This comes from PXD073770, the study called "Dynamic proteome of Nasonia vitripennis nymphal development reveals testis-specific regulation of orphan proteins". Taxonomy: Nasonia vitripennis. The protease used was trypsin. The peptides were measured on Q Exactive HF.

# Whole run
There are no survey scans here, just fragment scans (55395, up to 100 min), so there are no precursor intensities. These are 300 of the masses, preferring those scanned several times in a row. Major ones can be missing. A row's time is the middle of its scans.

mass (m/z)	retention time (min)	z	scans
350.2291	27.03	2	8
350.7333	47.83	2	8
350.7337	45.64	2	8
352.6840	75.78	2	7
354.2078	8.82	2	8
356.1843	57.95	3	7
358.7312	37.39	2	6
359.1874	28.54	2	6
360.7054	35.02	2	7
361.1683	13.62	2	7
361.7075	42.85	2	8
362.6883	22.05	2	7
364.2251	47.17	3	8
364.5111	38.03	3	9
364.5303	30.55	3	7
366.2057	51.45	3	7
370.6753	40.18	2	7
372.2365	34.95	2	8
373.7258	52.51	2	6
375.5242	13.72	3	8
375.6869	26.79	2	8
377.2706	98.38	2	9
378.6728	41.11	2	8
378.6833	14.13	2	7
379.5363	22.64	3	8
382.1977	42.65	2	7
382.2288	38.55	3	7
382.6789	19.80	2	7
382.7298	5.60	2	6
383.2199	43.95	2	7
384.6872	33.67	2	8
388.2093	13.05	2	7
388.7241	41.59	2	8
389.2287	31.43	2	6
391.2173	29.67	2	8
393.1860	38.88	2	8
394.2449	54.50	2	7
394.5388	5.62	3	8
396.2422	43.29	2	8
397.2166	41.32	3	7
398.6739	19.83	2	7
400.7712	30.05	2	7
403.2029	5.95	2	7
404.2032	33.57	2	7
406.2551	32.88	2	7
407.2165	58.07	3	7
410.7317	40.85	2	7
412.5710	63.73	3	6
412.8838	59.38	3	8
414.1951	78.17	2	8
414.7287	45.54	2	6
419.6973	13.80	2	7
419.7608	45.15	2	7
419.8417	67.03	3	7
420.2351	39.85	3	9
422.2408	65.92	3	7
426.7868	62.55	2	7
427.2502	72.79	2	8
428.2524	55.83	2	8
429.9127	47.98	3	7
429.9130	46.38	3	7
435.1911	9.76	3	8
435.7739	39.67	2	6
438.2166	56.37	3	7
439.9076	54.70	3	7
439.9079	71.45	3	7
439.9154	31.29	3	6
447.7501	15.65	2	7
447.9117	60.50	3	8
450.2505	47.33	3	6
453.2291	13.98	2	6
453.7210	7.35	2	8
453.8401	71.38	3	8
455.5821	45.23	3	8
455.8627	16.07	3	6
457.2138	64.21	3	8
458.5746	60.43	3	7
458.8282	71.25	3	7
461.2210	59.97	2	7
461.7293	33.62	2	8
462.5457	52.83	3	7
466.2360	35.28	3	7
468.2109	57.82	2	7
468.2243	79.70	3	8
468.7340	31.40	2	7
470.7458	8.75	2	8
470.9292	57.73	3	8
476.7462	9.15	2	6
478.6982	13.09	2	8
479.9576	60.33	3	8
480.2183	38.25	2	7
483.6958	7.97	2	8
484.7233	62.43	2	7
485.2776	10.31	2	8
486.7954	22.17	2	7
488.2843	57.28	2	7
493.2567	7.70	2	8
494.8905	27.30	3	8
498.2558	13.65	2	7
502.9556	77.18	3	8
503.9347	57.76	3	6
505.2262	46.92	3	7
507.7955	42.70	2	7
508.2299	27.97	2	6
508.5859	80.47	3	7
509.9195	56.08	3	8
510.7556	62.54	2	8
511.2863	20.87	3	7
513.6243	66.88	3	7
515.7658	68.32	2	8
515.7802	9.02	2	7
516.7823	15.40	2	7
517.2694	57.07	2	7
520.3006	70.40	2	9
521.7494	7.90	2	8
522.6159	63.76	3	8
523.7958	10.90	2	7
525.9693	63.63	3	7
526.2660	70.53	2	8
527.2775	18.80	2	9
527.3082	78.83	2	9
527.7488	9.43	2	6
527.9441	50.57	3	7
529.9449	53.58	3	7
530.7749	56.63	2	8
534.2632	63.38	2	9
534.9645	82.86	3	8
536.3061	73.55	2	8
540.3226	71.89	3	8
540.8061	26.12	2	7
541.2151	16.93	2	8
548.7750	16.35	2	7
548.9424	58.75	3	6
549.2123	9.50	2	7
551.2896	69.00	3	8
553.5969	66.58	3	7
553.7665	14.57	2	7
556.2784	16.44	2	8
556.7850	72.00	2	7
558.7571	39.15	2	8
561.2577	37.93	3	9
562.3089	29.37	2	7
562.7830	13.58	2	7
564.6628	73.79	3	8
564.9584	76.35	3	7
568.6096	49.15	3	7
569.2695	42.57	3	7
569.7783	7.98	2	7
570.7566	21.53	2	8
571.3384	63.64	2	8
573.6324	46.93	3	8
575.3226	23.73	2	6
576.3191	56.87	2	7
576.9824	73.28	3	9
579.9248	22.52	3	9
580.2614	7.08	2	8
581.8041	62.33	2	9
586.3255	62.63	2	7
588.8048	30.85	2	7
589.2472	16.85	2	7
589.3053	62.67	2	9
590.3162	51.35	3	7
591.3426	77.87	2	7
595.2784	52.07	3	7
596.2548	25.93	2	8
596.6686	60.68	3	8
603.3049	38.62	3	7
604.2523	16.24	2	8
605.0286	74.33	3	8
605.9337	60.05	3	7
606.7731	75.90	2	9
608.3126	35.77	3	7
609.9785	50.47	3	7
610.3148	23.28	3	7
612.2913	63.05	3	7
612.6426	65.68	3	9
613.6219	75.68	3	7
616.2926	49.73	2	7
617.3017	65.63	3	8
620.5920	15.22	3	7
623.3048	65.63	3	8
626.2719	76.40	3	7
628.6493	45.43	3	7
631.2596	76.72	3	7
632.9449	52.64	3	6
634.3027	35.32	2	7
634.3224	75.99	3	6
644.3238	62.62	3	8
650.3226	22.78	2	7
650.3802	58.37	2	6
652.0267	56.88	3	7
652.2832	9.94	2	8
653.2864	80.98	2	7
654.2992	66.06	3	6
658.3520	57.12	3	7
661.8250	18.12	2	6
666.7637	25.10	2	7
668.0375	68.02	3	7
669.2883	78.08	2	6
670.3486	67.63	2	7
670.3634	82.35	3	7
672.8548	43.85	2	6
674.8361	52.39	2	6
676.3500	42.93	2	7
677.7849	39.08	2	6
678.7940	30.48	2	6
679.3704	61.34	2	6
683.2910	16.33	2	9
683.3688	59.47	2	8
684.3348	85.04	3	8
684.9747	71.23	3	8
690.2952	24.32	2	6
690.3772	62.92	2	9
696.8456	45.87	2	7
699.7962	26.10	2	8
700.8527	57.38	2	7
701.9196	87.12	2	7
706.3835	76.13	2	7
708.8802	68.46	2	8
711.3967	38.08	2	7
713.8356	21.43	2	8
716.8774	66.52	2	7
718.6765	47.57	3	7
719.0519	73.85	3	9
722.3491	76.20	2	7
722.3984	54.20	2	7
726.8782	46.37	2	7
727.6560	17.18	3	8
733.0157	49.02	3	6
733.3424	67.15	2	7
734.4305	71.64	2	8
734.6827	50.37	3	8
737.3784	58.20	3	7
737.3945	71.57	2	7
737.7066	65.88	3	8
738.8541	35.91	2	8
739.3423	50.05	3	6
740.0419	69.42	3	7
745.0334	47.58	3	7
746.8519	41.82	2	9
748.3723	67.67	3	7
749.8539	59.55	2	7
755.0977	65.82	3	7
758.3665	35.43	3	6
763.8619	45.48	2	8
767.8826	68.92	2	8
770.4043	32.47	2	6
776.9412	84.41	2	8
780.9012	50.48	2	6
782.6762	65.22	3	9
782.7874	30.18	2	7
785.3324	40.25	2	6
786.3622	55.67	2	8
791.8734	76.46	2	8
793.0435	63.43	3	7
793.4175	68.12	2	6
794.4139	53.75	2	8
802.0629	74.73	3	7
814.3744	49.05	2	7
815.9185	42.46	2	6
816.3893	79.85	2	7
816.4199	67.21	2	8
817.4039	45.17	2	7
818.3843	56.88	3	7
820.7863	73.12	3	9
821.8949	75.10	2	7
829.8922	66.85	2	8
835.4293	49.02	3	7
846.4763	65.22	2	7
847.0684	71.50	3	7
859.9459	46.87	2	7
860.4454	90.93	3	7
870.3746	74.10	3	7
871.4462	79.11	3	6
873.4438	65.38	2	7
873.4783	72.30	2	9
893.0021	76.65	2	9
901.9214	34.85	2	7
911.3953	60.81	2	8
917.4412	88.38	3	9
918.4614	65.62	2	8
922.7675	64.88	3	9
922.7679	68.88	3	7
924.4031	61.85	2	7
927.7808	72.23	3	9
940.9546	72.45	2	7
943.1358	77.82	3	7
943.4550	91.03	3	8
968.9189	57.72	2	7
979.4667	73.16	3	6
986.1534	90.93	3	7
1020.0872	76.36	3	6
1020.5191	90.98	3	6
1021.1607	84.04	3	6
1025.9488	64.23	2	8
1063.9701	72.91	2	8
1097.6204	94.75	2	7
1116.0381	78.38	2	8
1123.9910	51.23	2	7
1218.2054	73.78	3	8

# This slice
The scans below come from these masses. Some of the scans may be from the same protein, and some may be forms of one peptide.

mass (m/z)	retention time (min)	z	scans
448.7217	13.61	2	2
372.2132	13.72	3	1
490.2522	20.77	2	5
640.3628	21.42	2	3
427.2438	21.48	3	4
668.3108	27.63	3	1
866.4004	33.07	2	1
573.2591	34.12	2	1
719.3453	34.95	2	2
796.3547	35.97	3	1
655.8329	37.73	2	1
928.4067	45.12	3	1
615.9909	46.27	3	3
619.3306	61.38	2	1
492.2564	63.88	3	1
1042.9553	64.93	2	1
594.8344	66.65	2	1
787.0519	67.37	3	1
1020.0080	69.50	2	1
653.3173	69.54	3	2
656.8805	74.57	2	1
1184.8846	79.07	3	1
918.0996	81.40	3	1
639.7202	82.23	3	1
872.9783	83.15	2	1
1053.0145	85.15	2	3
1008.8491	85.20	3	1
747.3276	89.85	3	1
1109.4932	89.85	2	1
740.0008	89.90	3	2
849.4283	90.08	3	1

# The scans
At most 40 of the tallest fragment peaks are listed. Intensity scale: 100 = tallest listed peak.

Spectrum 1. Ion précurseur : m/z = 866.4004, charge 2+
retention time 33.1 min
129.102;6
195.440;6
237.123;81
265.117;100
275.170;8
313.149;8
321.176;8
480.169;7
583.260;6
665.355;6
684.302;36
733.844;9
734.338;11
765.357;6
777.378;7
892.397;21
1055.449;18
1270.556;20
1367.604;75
Peaks accounted for:
- y(1)-H2O, 129.102
- a(2), 237.123
- b(2), 265.117
- int(PSQ), 313.149
- y(3), 321.176
- y(10)-H2O(2+), 583.260
- y(12)(2+), 684.302
- y(13)(2+), 733.844
- y(7), 777.378
- y(8), 892.397
- y(9), 1055.449
- y(11), 1270.556
- y(12), 1367.604
ID: TYVPSQYDEQAQSSK as its M+1 isotope (99%)
Source protein: MPN domain-containing protein (100120288, A0A7M7J6D4)

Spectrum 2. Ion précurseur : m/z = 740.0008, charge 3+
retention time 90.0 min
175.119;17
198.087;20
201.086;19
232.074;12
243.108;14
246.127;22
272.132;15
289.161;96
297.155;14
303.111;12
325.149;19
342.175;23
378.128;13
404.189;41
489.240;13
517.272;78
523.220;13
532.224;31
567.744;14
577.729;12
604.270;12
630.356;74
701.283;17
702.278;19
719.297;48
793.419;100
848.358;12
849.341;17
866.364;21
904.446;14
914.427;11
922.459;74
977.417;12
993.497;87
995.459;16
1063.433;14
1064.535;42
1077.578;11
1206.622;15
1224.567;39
Peaks accounted for:
- y(1), 175.119
- int(AE), 201.086
- int(C(cam)A), 232.074
- b(2), 243.108
- y(2)-NH3, 272.132
- y(2), 289.161
- int(C(cam)AA), 303.111
- b(3)-NH3, 325.149
- b(3), 342.175
- int(FDD), 378.128
- y(3), 404.189
- b(4), 489.240
- y(4), 517.272
- b(5), 604.270
- y(5), 630.356
- b(6)-H2O, 701.283
- b(6)-NH3, 702.278
- b(6), 719.297
- y(6), 793.419
- b(7)-H2O, 848.358
- b(7)-NH3, 849.341
- b(7), 866.364
- y(7)-H2O, 904.446
- y(7), 922.459
- y(8), 993.497
- y(9), 1064.535
- y(10), 1224.567
ID: QNVFDDFQC(cam)AAEYLIDNR (99%)
Source protein: Prolyl endopeptidase (A0A7M7LLY6)

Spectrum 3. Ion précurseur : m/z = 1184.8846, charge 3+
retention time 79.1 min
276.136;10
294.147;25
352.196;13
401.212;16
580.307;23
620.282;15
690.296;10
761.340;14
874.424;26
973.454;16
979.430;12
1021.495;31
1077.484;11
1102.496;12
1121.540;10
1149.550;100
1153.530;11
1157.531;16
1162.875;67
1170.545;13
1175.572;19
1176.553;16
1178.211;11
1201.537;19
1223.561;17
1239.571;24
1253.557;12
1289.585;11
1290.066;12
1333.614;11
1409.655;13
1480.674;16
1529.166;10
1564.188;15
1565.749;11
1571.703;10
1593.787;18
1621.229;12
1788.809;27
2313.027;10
Peaks accounted for: -
ID: no reliable match

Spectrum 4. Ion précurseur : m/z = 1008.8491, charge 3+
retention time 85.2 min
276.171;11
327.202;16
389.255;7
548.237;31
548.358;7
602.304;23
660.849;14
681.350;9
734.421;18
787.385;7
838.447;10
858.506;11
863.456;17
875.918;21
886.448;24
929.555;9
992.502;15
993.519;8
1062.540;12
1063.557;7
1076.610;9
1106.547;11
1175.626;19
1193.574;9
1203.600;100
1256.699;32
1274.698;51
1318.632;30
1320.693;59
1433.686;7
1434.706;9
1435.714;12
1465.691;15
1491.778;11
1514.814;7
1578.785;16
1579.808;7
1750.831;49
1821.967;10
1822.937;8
Peaks accounted for:
- b(2), 276.171
- b(3), 389.255
- int(PSTFD), 548.237
- y(4), 548.358
- y(10)(2+), 602.304
- y(6), 734.421
- y(7), 863.456
- y(15)(2+), 875.918
- y(8), 992.502
- b(9), 1062.540
- y(9), 1106.547
- b(10), 1175.626
- y(10), 1203.600
- b(11)-H2O, 1256.699
- b(11), 1274.698
- y(11), 1318.632
- y(12), 1465.691
- y(15), 1750.831
ID: FKLPPGVYC(cam)IVPSTFDPNEEGEFLLR (99%)
Source protein: Calpain-A (100119123, A0A7M7QTD1)

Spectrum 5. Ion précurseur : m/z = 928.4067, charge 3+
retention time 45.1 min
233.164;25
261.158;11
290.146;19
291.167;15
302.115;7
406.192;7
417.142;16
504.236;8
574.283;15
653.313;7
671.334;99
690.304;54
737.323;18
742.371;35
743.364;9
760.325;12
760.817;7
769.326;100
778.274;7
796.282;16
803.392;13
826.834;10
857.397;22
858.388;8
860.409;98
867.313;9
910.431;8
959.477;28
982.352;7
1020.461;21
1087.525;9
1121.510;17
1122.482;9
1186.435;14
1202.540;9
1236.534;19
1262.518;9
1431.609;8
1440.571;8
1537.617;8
Peaks accounted for:
- a(2), 233.164
- b(2), 261.158
- y(2), 290.146
- y(4), 504.236
- y(6), 690.304
- y(7), 803.392
- y(8), 860.409
- y(9), 959.477
- y(10), 1087.525
- y(13), 1431.609
ID: IFSENKNNM(ox)EENDDQVGIGEVDDR (90%)
Source protein: Calpain-A (100119123, A0A7M7QTD1)
Another precursor seems to contribute: GFDPGM(ox)DTYDAPPADGSK (2+, m/z 928.89): y(3) 291.167, y(4) 406.192, y(6) 574.283, y(7) 671.334, y(8) 742.371, y(9) 857.397, y(10) 1020.461, y(11) 1121.510, b(11) 1186.435, y(12) 1236.534

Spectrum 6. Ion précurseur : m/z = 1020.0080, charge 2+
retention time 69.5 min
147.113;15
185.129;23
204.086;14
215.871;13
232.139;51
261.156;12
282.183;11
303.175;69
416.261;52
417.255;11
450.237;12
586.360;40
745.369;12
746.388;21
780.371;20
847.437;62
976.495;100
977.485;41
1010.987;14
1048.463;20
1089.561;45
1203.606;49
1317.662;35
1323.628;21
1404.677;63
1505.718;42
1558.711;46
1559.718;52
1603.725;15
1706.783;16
Peaks accounted for:
- b(2), 185.129
- y(2), 232.139
- y(3), 303.175
- y(4), 416.261
- y(6), 586.360
- y(7), 746.388
- y(8), 847.437
- y(9), 976.495
- p-NH3(2+), 1010.987
- y(10), 1089.561
- y(11), 1203.606
- y(12), 1317.662
- y(13), 1404.677
- y(14), 1505.718
- y(16), 1706.783
ID: LAFSNTSNNIETC(cam)GILAGR as its M+1 isotope (99%)
Source protein: MPN domain-containing protein (100120288, A0A7M7J6D4)

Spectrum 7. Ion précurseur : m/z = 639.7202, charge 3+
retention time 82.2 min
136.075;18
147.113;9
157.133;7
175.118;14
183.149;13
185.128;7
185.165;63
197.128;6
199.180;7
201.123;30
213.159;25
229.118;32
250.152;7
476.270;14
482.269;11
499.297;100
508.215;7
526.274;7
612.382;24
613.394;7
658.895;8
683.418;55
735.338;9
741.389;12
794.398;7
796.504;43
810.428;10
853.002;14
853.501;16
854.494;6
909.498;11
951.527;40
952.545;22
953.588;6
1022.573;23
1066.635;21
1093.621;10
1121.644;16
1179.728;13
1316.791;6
Peaks accounted for:
- int(LA-CO), 157.133
- y(1), 175.118
- int(LA), 185.128
- a(2), 185.165
- b(2), 213.159
- y(4)(2+), 250.152
- y(4)-NH3, 482.269
- y(4), 499.297
- int(FLQH), 526.274
- y(5), 612.382
- y(12)(2+), 658.895
- y(6), 683.418
- y(7), 796.504
- y(15)(2+), 853.002
- y(15)(2+) M+1, 853.501
- b(9), 1022.573
- y(10), 1066.635
- b(10), 1121.644
- y(11), 1179.728
ID: LVFLQHLNGVLAIPNIR (99%)
Source protein: Prolyl endopeptidase (A0A7M7LLY6)

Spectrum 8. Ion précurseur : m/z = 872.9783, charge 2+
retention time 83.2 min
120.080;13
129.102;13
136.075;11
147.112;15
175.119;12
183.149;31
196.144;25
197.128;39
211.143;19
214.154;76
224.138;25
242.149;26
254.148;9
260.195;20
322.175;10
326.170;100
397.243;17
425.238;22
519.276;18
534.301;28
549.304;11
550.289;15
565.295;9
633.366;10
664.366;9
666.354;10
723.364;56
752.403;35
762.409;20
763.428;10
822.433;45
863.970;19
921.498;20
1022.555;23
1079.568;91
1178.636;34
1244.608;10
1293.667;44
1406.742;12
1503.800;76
Peaks accounted for:
- imm. F, 120.080
- y(1)-H2O, 129.102
- y(1), 147.112
- int(LP-CO), 183.149
- int(LP), 211.143
- a(2), 214.154
- b(2)-H2O, 224.138
- b(2), 242.149
- y(2), 260.195
- b(3)-NH3, 322.175
- int(PLD), 326.170
- int(PLDV), 425.238
- y(5), 519.276
- b(5)-H2O, 549.304
- b(5)-NH3, 550.289
- y(7), 723.364
- y(15)(2+), 752.403
- y(8), 822.433
- p-H2O(2+), 863.970
- y(9), 921.498
- y(10), 1022.555
- y(11), 1079.568
- y(12), 1178.636
- y(13), 1293.667
- y(14), 1406.742
- y(15), 1503.800
ID: QLPLDVGTVVGFSGDLK (99%)
Source protein: Prolyl endopeptidase (A0A7M7LLY6)

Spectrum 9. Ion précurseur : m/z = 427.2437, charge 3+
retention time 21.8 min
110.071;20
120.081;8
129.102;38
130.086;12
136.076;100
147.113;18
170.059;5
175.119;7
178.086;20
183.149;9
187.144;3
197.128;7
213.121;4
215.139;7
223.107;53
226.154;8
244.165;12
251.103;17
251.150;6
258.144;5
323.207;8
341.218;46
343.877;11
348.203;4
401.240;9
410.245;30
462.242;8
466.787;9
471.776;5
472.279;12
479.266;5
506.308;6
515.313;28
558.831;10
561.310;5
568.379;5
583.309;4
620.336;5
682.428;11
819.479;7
Peaks accounted for:
- imm. H, 110.071
- y(1)-H2O, 129.102
- y(1)-NH3, 130.086
- imm. Y, 136.076
- y(1), 147.113
- a(2), 223.107
- y(2)-H2O, 226.154
- y(2), 244.165
- b(2), 251.103
- int(LH), 251.150
- y(3)-H2O, 323.207
- y(3), 341.218
- y(9)(3+), 343.877
- int(PLH), 348.203
- y(7)(2+), 410.245
- int(PLHN), 462.242
- y(8)(2+), 466.787
- y(9)(2+), 515.313
- y(10)(2+), 558.831
- int(PLHNV), 561.310
- y(5), 568.379
- y(6), 682.428
- y(7), 819.479
ID: YSPLHNVKPPK (99%)
Source protein: Prolyl endopeptidase (A0A7M7LLY6)

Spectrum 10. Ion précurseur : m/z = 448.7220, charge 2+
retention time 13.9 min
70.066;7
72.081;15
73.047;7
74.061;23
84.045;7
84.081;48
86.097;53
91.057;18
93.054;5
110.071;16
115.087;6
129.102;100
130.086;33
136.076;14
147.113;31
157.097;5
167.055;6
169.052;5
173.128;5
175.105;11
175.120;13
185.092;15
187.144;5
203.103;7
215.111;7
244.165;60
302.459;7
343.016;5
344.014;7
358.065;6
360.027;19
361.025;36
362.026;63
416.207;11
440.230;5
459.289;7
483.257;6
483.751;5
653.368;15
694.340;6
Peaks accounted for:
- imm. P, 70.066
- a(1), 74.061
- imm. K-NH3, 84.081
- y(1)-H2O, 129.102
- y(1)-NH3, 130.086
- imm. Y, 136.076
- y(1), 147.113
- a(2), 175.105
- b(2)-H2O, 185.092
- b(2), 203.103
- y(2), 244.165
- y(6), 694.340
ID: TTATYDPK (50%); else other (50%)
Source protein: Acyl-coenzyme A oxidase (A0A7M7HHN5), if the peptide is right

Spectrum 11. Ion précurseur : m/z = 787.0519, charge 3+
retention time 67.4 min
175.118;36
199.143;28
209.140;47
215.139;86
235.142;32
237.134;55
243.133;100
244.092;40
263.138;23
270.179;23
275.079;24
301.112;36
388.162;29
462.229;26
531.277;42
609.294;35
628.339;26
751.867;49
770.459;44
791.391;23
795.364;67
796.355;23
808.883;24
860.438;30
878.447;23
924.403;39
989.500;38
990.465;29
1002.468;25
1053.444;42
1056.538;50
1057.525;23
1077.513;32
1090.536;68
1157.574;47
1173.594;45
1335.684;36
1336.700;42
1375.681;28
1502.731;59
Peaks accounted for:
- a(2), 215.139
- b(2), 243.133
- int(IC(cam)N), 388.162
- y(14)(2+), 751.867
- y(15)(2+), 808.883
- y(8), 860.438
- y(18)(2+), 1002.468
- y(10), 1090.536
- y(14), 1502.731
ID: LEIC(cam)NLNPDSLTEDDLNAGKK (90%)
Source protein: Calpain-A (100119123, A0A7M7QTD1)

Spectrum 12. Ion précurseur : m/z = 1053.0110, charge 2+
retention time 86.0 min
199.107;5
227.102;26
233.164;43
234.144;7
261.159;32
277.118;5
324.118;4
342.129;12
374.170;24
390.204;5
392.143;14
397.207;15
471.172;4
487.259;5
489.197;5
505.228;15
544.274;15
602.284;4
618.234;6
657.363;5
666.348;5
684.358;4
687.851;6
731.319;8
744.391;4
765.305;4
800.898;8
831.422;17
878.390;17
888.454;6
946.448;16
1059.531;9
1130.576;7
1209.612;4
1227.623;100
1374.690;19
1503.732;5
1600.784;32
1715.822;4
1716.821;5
Peaks accounted for:
- int(PE-CO), 199.107
- int(PE), 227.102
- a(2), 233.164
- y(2), 234.144
- b(2), 261.159
- int(FE), 277.118
- int(EDP-H2O), 324.118
- int(EDP), 342.129
- int(PEF), 374.170
- b(3), 390.204
- int(FED), 392.143
- y(3), 397.207
- int(EDPE), 471.172
- int(FEDP), 489.197
- b(4), 505.228
- y(4), 544.274
- b(5), 602.284
- y(5), 657.363
- y(12)(2+), 687.851
- b(6), 731.319
- y(6), 744.391
- y(14)(2+), 800.898
- y(7), 831.422
- b(7), 878.390
- y(8), 946.448
- y(9), 1059.531
- y(10), 1130.576
- y(11)-H2O, 1209.612
- y(11), 1227.623
- y(12), 1374.690
- y(13), 1503.732
- y(14), 1600.784
- y(15), 1715.822
- y(15) M+1, 1716.821
ID: LFEDPEFPAIDSSIFYSK (99%)
Source protein: Calpain-A (100119123, A0A7M7QTD1)

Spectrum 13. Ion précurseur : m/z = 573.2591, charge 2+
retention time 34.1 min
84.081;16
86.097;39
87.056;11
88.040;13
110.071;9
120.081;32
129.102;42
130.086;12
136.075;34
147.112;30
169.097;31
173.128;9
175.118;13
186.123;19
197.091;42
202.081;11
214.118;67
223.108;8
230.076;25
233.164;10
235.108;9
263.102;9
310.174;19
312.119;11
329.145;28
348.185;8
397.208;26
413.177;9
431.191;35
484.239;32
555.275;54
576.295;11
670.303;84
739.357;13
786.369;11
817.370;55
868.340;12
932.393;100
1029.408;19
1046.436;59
Peaks accounted for:
- imm. K-NH3, 84.081
- imm. N, 87.056
- imm. D, 88.040
- imm. F, 120.081
- y(1)-H2O, 129.102
- y(1)-NH3, 130.086
- imm. Y, 136.075
- y(1), 147.112
- a(2), 186.123
- b(2)-NH3, 197.091
- int(ND-CO), 202.081
- b(2), 214.118
- int(ND), 230.076
- int(DF-CO), 235.108
- int(DF), 263.102
- y(2), 310.174
- b(3)-NH3, 312.119
- b(3), 329.145
- y(3), 397.208
- y(4), 484.239
- y(5), 555.275
- y(6), 670.303
- y(7), 817.370
- y(8), 932.393
- y(9)-NH3, 1029.408
- y(9), 1046.436
ID: VNDFDASSYK (99%)
Source protein: Prolyl endopeptidase (A0A7M7LLY6)
Another precursor seems to contribute: GEHTEAEGGIYDISNK (3+, m/z 573.93): y(3) 348.185, y(5) 576.295, y(6) 739.357, b(9) 868.340

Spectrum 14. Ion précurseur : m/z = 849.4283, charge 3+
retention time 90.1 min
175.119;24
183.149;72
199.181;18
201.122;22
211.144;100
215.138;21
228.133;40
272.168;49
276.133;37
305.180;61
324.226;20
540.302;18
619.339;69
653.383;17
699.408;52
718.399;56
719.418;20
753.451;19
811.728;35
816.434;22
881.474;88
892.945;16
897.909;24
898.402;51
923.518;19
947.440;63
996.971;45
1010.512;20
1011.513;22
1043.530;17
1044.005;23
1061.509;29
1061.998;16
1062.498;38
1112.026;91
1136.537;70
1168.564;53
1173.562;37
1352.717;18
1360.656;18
Peaks accounted for:
- a(2), 183.149
- int(VT), 201.122
- b(2), 211.144
- int(LT), 215.138
- int(NL), 228.133
- y(3), 305.180
- b(3), 324.226
- int(PLTEV), 540.302
- y(6), 619.339
- b(6), 653.383
- y(7), 718.399
- y(22)(3+), 811.728
- y(8), 881.474
- y(16)(2+), 897.909
- y(16)(2+) M+1, 898.402
- b(9), 923.518
- y(17)(2+), 947.440
- y(18)(2+), 996.971
- y(9), 1010.512
- y(9) M+1, 1011.513
- y(19)(2+), 1061.509
- y(20)(2+), 1112.026
- y(21)(2+), 1168.564
- y(10), 1173.562
ID: LPLTEVVGNLEADYEYVTNVGTK, carrying a sodium ion in place of a proton (+21.982 Da) at an undetermined site (90%)
Source protein: Prolyl endopeptidase (A0A7M7LLY6)

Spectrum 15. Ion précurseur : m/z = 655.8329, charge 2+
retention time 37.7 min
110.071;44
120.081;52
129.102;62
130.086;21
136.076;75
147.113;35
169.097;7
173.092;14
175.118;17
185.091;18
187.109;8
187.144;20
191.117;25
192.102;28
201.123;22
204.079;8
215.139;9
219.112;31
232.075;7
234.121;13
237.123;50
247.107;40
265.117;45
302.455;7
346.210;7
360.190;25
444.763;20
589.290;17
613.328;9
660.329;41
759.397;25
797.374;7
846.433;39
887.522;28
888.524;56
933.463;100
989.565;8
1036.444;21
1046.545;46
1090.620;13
Peaks accounted for:
- y(1)-H2O, 129.102
- y(1)-NH3, 130.086
- imm. Y, 136.076
- y(1), 147.113
- int(SV-H2O), 169.097
- int(SV), 187.109
- int(TI-CO), 187.144
- int(IS), 201.123
- int(TI), 215.139
- a(2), 237.123
- b(2)-H2O, 247.107
- b(2), 265.117
- y(3), 346.210
- b(3)-H2O, 360.190
- y(5), 589.290
- y(6), 660.329
- y(7), 759.397
- y(8), 846.433
- y(9), 933.463
- y(10), 1046.545
ID: YTISSVANEAQK (99%)
Source protein: Synembryn (A0A7M7G9Q7)

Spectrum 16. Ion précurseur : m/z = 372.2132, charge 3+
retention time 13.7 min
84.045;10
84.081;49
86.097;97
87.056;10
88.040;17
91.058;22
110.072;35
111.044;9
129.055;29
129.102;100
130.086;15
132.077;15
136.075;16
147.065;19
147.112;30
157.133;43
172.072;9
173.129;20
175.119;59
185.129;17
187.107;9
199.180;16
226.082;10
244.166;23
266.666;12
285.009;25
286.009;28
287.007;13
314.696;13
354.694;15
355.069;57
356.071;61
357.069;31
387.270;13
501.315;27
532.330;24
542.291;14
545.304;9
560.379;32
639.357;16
Peaks accounted for: -
ID: none found

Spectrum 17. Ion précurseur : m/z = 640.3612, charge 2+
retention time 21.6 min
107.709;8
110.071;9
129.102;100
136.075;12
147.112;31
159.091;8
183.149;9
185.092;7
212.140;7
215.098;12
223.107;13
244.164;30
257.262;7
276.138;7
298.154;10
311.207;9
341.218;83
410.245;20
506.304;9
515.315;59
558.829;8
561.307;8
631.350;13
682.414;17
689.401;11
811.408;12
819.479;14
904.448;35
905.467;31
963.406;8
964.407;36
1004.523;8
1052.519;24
The same neutral mass as scan 9, at another charge and at about the same time. The peaks in common include that scan's y(1), y(2), y(3), y(7), y(7)(2+), y(9)(2+) and y(10)(2+).
Peaks accounted for:
- imm. H, 110.071
- y(1)-H2O, 129.102
- imm. Y, 136.075
- y(1), 147.112
- int(SP), 185.092
- a(2), 223.107
- y(2), 244.164
- y(3), 341.218
- y(7)(2+), 410.245
- y(9)(2+), 515.315
- y(10)(2+), 558.829
- p-H2O(2+), 631.350
- b(7), 811.408
- y(7), 819.479
ID: YSPLHNVKPPK (99%)
Source protein: Prolyl endopeptidase (A0A7M7LLY6)

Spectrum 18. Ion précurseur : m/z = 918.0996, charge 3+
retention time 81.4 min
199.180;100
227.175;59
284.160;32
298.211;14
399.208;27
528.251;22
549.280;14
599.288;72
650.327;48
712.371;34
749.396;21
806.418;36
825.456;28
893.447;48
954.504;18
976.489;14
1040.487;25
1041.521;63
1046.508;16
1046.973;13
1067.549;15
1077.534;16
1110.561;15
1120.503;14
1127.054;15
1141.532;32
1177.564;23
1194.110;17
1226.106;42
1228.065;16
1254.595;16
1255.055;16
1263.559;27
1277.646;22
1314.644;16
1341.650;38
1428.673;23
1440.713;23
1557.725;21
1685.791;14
Peaks accounted for:
- a(2), 199.180
- b(2), 227.175
- b(3), 298.211
- y(3), 399.208
- y(4), 528.251
- y(5), 599.288
- y(6), 712.371
- y(7), 825.456
- y(8), 954.504
- y(9), 1041.521
- y(21)-NH3(2+), 1255.055
- y(21)(2+), 1263.559
- y(11), 1314.644
- y(12), 1428.673
- y(13), 1557.725
- y(14), 1685.791
ID: LIATDFENYQENSWSELIAEHSR (99%)
Source protein: Prolyl endopeptidase (A0A7M7LLY6)
Another precursor seems to contribute: LSTPTYGDLNHLVSLTM(ox)SGVTTC(cam)LR (3+, m/z 918.13): y(4) 549.280, y(5) 650.327, y(6) 749.396, y(7) 806.418, y(8) 893.447, y(9) 1040.487, y(10) 1141.532, y(12) 1341.650, y(13) 1440.713

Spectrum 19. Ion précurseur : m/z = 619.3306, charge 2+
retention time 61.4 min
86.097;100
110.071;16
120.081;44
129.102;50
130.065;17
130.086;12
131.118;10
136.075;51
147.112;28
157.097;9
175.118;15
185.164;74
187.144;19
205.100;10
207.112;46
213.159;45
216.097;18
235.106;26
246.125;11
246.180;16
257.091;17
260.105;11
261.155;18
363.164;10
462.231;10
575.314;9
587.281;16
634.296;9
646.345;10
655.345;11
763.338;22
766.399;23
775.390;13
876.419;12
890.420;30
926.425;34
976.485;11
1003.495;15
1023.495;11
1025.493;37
Peaks accounted for:
- imm. L/I, 86.097
- y(1)-H2O, 129.102
- y(1)-NH3, 130.086
- imm. Y, 136.075
- y(1), 147.112
- a(2), 185.164
- b(2), 213.159
- y(2), 246.180
- int(VC(cam)), 260.105
- y(6), 766.399
- y(7), 926.425
- y(8), 1025.493
ID: LVVC(cam)YIEDVK (99%)
Source protein: Prolyl endopeptidase (A0A7M7LLY6)
Another precursor seems to contribute: SFIDEALNSGGK (2+, m/z 619.30): b(2) 235.106, y(3) 261.155, y(5) 462.231, y(6) 575.314, y(7) 646.345, y(8) 775.390, b(8) 890.420, y(10) 1003.495

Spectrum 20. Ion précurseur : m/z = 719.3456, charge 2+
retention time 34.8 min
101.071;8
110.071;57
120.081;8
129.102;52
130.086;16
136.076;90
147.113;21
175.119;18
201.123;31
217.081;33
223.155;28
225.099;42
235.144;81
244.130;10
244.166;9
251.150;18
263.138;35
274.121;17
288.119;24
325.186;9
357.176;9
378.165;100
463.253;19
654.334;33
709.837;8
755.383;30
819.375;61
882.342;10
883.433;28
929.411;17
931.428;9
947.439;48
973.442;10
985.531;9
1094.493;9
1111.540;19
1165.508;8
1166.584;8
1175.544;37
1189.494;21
Peaks accounted for:
- imm. Q, 101.071
- imm. Y, 136.076
- y(1), 175.119
- a(2), 235.144
- b(2), 263.138
- int(DIQ), 357.176
- b(3), 378.165
- y(6)-CH4SO, 654.334
- y(7)-CH4SO, 755.383
- y(7), 819.375
- y(8)-CH4SO, 883.433
- y(8), 947.439
- y(10)-CH4SO, 1111.540
- y(10), 1175.544
ID: YVDIQTPNQM(ox)GR (90%)
Source protein: Calpain-A (100119123, A0A7M7QTD1)

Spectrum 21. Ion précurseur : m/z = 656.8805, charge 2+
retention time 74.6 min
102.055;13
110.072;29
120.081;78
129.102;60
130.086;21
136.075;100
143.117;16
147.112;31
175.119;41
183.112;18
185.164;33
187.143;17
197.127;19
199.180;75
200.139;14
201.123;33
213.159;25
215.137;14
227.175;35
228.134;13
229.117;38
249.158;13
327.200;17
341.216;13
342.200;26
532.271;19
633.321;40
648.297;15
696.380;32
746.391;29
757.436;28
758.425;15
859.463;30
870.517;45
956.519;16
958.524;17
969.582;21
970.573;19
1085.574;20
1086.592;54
Peaks accounted for:
- imm. E, 102.055
- y(1), 175.119
- a(2), 199.180
- b(2), 227.175
- int(GAV), 228.134
- int(LGAV), 341.216
- y(8), 859.463
- y(9), 958.524
- y(11), 1086.592
ID: ILGAVLENLSAGR (90%)
Source protein: Acyl-coenzyme A oxidase (A0A7M7HHN5)
Another precursor seems to contribute: IDIVINNAGILR (2+, m/z 655.89): b(2) 229.117, b(3) 342.200, y(7) 757.436, y(8) 870.517, y(9) 969.582

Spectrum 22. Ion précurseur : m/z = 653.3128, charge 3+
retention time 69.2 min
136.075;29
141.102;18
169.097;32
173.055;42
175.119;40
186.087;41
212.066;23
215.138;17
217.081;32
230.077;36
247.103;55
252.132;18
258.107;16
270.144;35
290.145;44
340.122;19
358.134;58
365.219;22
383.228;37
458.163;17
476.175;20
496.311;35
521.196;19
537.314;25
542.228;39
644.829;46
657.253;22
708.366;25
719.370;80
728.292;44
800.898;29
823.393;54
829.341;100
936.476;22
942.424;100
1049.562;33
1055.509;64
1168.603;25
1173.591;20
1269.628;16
Peaks accounted for:
- imm. Y, 136.075
- int(PA-CO), 141.102
- int(PA), 169.097
- b(2), 173.055
- y(1), 175.119
- int(GQ), 186.087
- b(3)-H2O, 212.066
- int(TL), 215.138
- b(3), 230.077
- int(PAT-H2O), 252.132
- int(PAT), 270.144
- y(2), 290.145
- b(4)-H2O, 340.122
- b(4), 358.134
- int(PATL), 383.228
- int(PATLL), 496.311
- b(5), 521.196
- y(4), 542.228
- y(5), 657.253
- y(13)(2+), 719.370
- y(6), 728.292
- y(14)(2+), 800.898
- y(7), 829.341
- y(8), 942.424
- y(9), 1055.509
- y(10), 1168.603
- y(11), 1269.628
ID: DGGQYPATLLLTADHDDR (99%)
Source protein: Prolyl endopeptidase (A0A7M7LLY6)

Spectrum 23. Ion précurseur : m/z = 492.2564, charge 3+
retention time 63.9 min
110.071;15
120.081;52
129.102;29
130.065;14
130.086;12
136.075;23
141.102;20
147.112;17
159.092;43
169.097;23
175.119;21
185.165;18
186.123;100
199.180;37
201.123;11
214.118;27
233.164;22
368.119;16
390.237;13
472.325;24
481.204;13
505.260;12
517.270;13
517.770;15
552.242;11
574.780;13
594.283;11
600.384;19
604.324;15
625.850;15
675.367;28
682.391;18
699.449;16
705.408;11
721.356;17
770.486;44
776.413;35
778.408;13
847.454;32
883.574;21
Peaks accounted for:
- y(1)-H2O, 129.102
- y(1)-NH3, 130.086
- y(1), 147.112
- imm. W, 159.092
- a(2), 186.123
- b(2), 214.118
- y(3), 390.237
- y(4), 505.260
- y(9)(2+), 517.270
- y(9)(2+) M+1, 517.770
- y(10)(2+), 574.780
- y(5), 604.324
- y(6), 675.367
- y(7), 776.413
- y(8), 847.454
ID: NVLDWATAVDKDK (99%)
Source protein: Prolyl endopeptidase (A0A7M7LLY6)
Another precursor seems to contribute: IIDDHLAVQAIIR (3+, m/z 492.96): y(1) 175.119, y(4) 472.325, b(5) 594.283, y(5) 600.384, y(6) 699.449, y(7) 770.486, b(7) 778.408, y(8) 883.574

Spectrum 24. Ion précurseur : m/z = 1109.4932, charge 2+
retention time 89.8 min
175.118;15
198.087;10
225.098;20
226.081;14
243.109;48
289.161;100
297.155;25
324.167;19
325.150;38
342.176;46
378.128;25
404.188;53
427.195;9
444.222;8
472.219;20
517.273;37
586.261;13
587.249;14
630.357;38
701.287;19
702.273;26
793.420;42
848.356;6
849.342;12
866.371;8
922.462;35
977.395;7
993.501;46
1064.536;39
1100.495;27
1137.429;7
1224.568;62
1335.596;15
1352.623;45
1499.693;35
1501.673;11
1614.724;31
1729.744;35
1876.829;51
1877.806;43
Same neutral mass as scan 2, at another charge and at about the same time. Recurring here: scan 2's y(3), y(4), y(5), y(6), y(7), y(8), y(9) and y(10).
Peaks accounted for:
- y(1), 175.118
- b(2)-H2O, 225.098
- b(2)-NH3, 226.081
- b(2), 243.109
- y(2), 289.161
- b(3)-H2O, 324.167
- b(3)-NH3, 325.150
- b(3), 342.176
- int(FDD), 378.128
- y(3), 404.188
- b(4)-NH3, 472.219
- y(4), 517.273
- b(5)-H2O, 586.261
- b(5)-NH3, 587.249
- y(5), 630.357
- b(6)-H2O, 701.287
- b(6)-NH3, 702.273
- y(6), 793.420
- b(7)-H2O, 848.356
- b(7)-NH3, 849.342
- b(7), 866.371
- y(7), 922.462
- b(8)-NH3, 977.395
- y(8), 993.501
- y(9), 1064.536
- p-H2O(2+), 1100.495
- b(9)-NH3, 1137.429
- y(10), 1224.568
- y(11)-NH3, 1335.596
- y(11), 1352.623
- y(12), 1499.693
- y(13), 1614.724
- y(14), 1729.744
- y(15), 1876.829
ID: QNVFDDFQC(cam)AAEYLIDNR (99%)
Source protein: Prolyl endopeptidase (A0A7M7LLY6)

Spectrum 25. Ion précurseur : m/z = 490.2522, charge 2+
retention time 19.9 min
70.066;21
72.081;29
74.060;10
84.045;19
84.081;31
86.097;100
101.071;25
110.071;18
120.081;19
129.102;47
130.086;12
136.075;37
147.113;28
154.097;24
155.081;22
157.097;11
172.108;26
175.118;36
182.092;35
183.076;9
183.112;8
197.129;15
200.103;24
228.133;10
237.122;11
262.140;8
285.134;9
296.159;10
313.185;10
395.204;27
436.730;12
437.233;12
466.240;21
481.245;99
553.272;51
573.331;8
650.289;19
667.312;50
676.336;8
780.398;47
Peaks accounted for:
- imm. Q-NH3, 84.045
- imm. L/I, 86.097
- a(1), 101.071
- imm. Y, 136.075
- a(2), 172.108
- y(1), 175.118
- b(2)-H2O, 182.092
- b(2)-NH3, 183.076
- b(2), 200.103
- int(LN), 228.133
- b(3)-NH3, 296.159
- b(3), 313.185
- y(3), 395.204
- y(4), 466.240
- p-H2O(2+), 481.245
- y(5), 553.272
- y(6)-NH3, 650.289
- y(6), 667.312
- y(7), 780.398
ID: QALNSAGYR (99%)
Source protein: Calpain-A (100119123, A0A7M7QTD1)

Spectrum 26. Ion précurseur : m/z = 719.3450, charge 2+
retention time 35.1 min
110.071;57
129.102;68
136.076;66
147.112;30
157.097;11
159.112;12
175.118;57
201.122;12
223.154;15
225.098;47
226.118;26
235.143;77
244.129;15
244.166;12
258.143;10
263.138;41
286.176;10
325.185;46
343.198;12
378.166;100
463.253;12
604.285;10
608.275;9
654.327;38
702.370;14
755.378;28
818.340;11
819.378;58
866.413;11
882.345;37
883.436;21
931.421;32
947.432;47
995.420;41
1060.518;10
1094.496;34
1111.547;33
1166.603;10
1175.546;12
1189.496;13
The same precursor as scan 20 and at about the same time. Recurring here: scan 20's b(2), b(3), y(1), y(7), y(8) and y(10).
Peaks accounted for:
- imm. Y, 136.076
- y(1), 175.118
- a(2), 235.143
- b(2), 263.138
- int(IQT-H2O), 325.185
- int(IQT), 343.198
- b(3), 378.166
- y(6)-CH4SO, 654.327
- y(7)-CH4SO, 755.378
- y(7), 819.378
- y(8)-CH4SO, 883.436
- y(8), 947.432
- y(9), 1060.518
- y(10)-CH4SO, 1111.547
- y(10), 1175.546
ID: YVDIQTPNQM(ox)GR (85%); else other (15%)
Source protein: Calpain-A (100119123, A0A7M7QTD1)

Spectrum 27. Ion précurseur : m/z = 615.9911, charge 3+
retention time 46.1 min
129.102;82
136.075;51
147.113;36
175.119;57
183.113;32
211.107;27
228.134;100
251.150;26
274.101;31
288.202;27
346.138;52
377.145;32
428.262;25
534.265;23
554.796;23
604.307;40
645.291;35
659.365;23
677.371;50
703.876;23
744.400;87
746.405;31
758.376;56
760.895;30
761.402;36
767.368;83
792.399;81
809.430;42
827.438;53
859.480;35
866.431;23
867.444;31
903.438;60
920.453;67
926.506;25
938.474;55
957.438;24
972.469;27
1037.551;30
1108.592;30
Peaks accounted for:
- y(1), 175.119
- y(2), 288.202
- int(DFN), 377.145
- y(5), 677.371
- y(6), 792.399
- b(9)-H2O, 809.430
- b(9), 827.438
- y(7)-NH3, 903.438
- y(7), 920.453
- b(10), 926.506
ID: GSGIRPTGTVQDFNQLR (90%)
Source protein: Calpain-A (100119123, A0A7M7QTD1)
Another precursor seems to contribute: LNVNGGAIAVGHPLGASGSR (3+, m/z 616.33): b(2) 228.134, y(6) 534.265, y(8) 744.400, y(10) 938.474, y(11) 1037.551, y(12) 1108.592

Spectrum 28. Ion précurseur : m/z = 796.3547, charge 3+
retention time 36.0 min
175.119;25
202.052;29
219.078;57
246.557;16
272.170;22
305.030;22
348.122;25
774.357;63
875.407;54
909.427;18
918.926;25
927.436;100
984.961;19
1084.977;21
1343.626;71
Peaks accounted for:
- b(2), 219.078
- b(3), 348.122
- y(7), 774.357
- y(8), 875.407
- y(17)-NH3(2+), 918.926
- y(17)(2+), 927.436
- y(18)(2+), 984.961
- y(20)(2+), 1084.977
- y(13), 1343.626
ID: AM(ox)EADPEFHPTNGVTPSADEQK (90%)
Source protein: Acyl-coenzyme A oxidase (A0A7M7HHN5)

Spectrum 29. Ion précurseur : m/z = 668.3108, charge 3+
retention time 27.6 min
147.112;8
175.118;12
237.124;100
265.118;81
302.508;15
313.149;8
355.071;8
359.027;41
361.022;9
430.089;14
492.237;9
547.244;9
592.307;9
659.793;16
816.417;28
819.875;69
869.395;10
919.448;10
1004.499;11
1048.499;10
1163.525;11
Peaks accounted for:
- y(1), 175.118
- a(2), 237.124
- b(2), 265.118
- int(PSQ), 313.149
- y(5), 592.307
- y(14)(2+), 819.875
- y(15)(2+), 869.395
- y(8), 919.448
- y(9), 1048.499
- y(10), 1163.525
ID: TYVPSQYDEQAQSSKDR as its M+1 isotope (90%)
Source protein: MPN domain-containing protein (100120288, A0A7M7J6D4)

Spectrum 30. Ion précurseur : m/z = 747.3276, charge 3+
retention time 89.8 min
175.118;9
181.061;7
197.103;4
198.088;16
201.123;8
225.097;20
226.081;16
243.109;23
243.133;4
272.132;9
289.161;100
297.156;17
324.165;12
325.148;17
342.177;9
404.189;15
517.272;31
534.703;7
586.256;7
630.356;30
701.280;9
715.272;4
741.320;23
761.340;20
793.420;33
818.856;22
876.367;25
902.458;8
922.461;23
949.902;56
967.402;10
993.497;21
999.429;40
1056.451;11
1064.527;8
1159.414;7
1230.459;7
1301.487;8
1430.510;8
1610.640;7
Relative to scan 2, this peptide measures about 21.98 Da heavier. Shared peaks include scan 2's y(2), y(3), y(4), y(5), y(6), y(7), y(8) and y(9).
Peaks accounted for:
- y(1), 175.118
- b(2)-H2O, 225.097
- b(2)-NH3, 226.081
- b(2), 243.109
- y(2)-NH3, 272.132
- y(2), 289.161
- b(3)-H2O, 324.165
- b(3)-NH3, 325.148
- b(3), 342.177
- y(3), 404.189
- y(4), 517.272
- b(5)-H2O, 586.256
- y(5), 630.356
- p-H2O(3+), 741.320
- y(6), 793.420
- y(13)(2+), 818.856
- y(14)(2+), 876.367
- y(7), 922.461
- y(15)(2+), 949.902
- y(8), 993.497
- y(16)(2+), 999.429
- y(17)(2+), 1056.451
- y(9), 1064.527
- b(9)-NH3, 1159.414
- b(10)-NH3, 1230.459
- b(11)-NH3, 1301.487
ID: QNVFDDFQC(cam)AAEYLIDNR with a sodium ion in place of a proton (+21.982 Da) (unlocalised) (90%)
Source protein: Prolyl endopeptidase (A0A7M7LLY6)

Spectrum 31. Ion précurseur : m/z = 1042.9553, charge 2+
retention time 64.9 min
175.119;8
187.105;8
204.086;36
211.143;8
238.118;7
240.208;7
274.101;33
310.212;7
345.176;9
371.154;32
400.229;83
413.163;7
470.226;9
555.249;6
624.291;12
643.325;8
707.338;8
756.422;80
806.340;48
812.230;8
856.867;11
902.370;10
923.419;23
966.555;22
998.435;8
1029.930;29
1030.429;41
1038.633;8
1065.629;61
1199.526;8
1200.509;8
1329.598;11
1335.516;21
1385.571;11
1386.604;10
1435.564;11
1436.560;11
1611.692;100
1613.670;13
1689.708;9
Peaks accounted for:
- y(1), 175.119
- b(3), 274.101
- y(3), 400.229
- int(PEGE), 413.163
- y(14)(2+), 806.340
- y(15)(2+), 856.867
- y(8), 923.419
- y(10), 1199.526
- y(12), 1385.571
- y(14), 1611.692
ID: TGDVTPEGEFESSFSDPQR (90%)
Source protein: Acyl-coenzyme A oxidase (A0A7M7HHN5)

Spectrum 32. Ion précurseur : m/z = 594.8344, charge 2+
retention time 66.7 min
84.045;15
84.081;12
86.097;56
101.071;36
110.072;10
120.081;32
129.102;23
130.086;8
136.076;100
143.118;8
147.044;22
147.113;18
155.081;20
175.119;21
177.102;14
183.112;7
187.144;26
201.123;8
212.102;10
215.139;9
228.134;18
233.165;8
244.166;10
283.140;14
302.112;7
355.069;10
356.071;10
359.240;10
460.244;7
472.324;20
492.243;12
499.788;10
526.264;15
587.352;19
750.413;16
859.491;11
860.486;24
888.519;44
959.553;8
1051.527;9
Peaks accounted for:
- imm. Q-NH3, 84.045
- imm. K-NH3, 84.081
- imm. L/I, 86.097
- imm. Q, 101.071
- imm. F, 120.081
- y(1)-H2O, 129.102
- y(1)-NH3, 130.086
- y(1), 147.113
- b(2)-H2O, 155.081
- b(3)-H2O, 283.140
- y(9)-H2O(2+), 499.788
- y(8), 888.519
ID: ATQPGLDIFVK (60%); else other (40%)
Source protein: Calpain-A (100119123, A0A7M7QTD1), if the peptide is right

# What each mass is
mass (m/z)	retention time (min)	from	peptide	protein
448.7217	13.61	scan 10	TTATYDPK (uncertain)	Acyl-coenzyme A oxidase (A0A7M7HHN5), if the peptide is right
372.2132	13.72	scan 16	no label	-
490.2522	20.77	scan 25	QALNSAGYR	Calpain-A (A0A7M7QTD1)
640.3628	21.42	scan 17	YSPLHNVKPPK	Prolyl endopeptidase (A0A7M7LLY6)
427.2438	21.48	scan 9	YSPLHNVKPPK	Prolyl endopeptidase (A0A7M7LLY6)
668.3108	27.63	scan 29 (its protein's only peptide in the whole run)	TYVPSQYDEQAQSSKDR as its M+1 isotope	MPN domain-containing protein (A0A7M7J6D4) (rests on one peptide)
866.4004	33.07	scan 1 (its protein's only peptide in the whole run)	TYVPSQYDEQAQSSK as its M+1 isotope	MPN domain-containing protein (A0A7M7J6D4) (rests on one peptide)
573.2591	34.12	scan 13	VNDFDASSYK	Prolyl endopeptidase (A0A7M7LLY6)
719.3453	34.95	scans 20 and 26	YVDIQTPNQM(ox)GR	Calpain-A (A0A7M7QTD1)
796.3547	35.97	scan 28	AM(ox)EADPEFHPTNGVTPSADEQK	Acyl-coenzyme A oxidase (A0A7M7HHN5)
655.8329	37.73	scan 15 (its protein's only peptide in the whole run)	YTISSVANEAQK	Synembryn (A0A7M7G9Q7) (rests on one peptide)
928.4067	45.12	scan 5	IFSENKNNM(ox)EENDDQVGIGEVDDR	Calpain-A (A0A7M7QTD1)
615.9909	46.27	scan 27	GSGIRPTGTVQDFNQLR	Calpain-A (A0A7M7QTD1)
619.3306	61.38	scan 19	LVVC(cam)YIEDVK	Prolyl endopeptidase (A0A7M7LLY6)
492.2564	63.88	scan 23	NVLDWATAVDKDK	Prolyl endopeptidase (A0A7M7LLY6)
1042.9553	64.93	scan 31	TGDVTPEGEFESSFSDPQR	Acyl-coenzyme A oxidase (A0A7M7HHN5)
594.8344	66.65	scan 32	ATQPGLDIFVK (uncertain)	Calpain-A (A0A7M7QTD1), if the peptide is right
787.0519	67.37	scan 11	LEIC(cam)NLNPDSLTEDDLNAGKK	Calpain-A (A0A7M7QTD1)
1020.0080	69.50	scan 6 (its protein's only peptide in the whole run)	LAFSNTSNNIETC(cam)GILAGR as its M+1 isotope	MPN domain-containing protein (A0A7M7J6D4) (rests on one peptide)
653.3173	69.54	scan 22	DGGQYPATLLLTADHDDR	Prolyl endopeptidase (A0A7M7LLY6)
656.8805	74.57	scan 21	ILGAVLENLSAGR	Acyl-coenzyme A oxidase (A0A7M7HHN5)
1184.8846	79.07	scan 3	no label	-
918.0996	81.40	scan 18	LIATDFENYQENSWSELIAEHSR	Prolyl endopeptidase (A0A7M7LLY6)
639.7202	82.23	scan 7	LVFLQHLNGVLAIPNIR	Prolyl endopeptidase (A0A7M7LLY6)
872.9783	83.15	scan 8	QLPLDVGTVVGFSGDLK	Prolyl endopeptidase (A0A7M7LLY6)
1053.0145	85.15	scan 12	LFEDPEFPAIDSSIFYSK	Calpain-A (A0A7M7QTD1)
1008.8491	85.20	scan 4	FKLPPGVYC(cam)IVPSTFDPNEEGEFLLR	Calpain-A (A0A7M7QTD1)
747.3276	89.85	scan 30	QNVFDDFQC(cam)AAEYLIDNR, carrying a sodium ion in place of a proton (+21.982 Da) at an undetermined site	Prolyl endopeptidase (A0A7M7LLY6)
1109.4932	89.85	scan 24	QNVFDDFQC(cam)AAEYLIDNR	Prolyl endopeptidase (A0A7M7LLY6)
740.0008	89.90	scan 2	QNVFDDFQC(cam)AAEYLIDNR	Prolyl endopeptidase (A0A7M7LLY6)
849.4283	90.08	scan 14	LPLTEVVGNLEADYEYVTNVGTK with a sodium ion in place of a proton (+21.982 Da); the site is not settled	Prolyl endopeptidase (A0A7M7LLY6)

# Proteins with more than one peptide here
- Scans 1, 6 and 29: 3 peptides of MPN domain-containing protein (100120288, A0A7M7J6D4). These scans cover residues 204-220 and 256-274 of its 429 residues.
- Scans 2, 7, 8, 9, 13, 14, 17, 18, 19, 22, 23, 24 and 30: 10 peptides of Prolyl endopeptidase (A0A7M7LLY6). These scans cover residues 352-374, 388-433, 449-465, 502-511, 564-580, 599-616 and 689-717 of its 783 residues.
- Scans 4, 5, 11, 12, 20, 25, 26 and 27: 7 peptides of Calpain-A (100119123, A0A7M7QTD1). These scans cover residues 53-69, 78-95, 298-309, 371-391, 506-555 and 721-729 of its 793 residues. Scan 32 may belong here too.
- Scans 21, 28 and 31: 3 peptides of Acyl-coenzyme A oxidase (A0A7M7HHN5). These scans cover residues 65-86 and 294-325 of its 723 residues. Scan 10 may belong here too.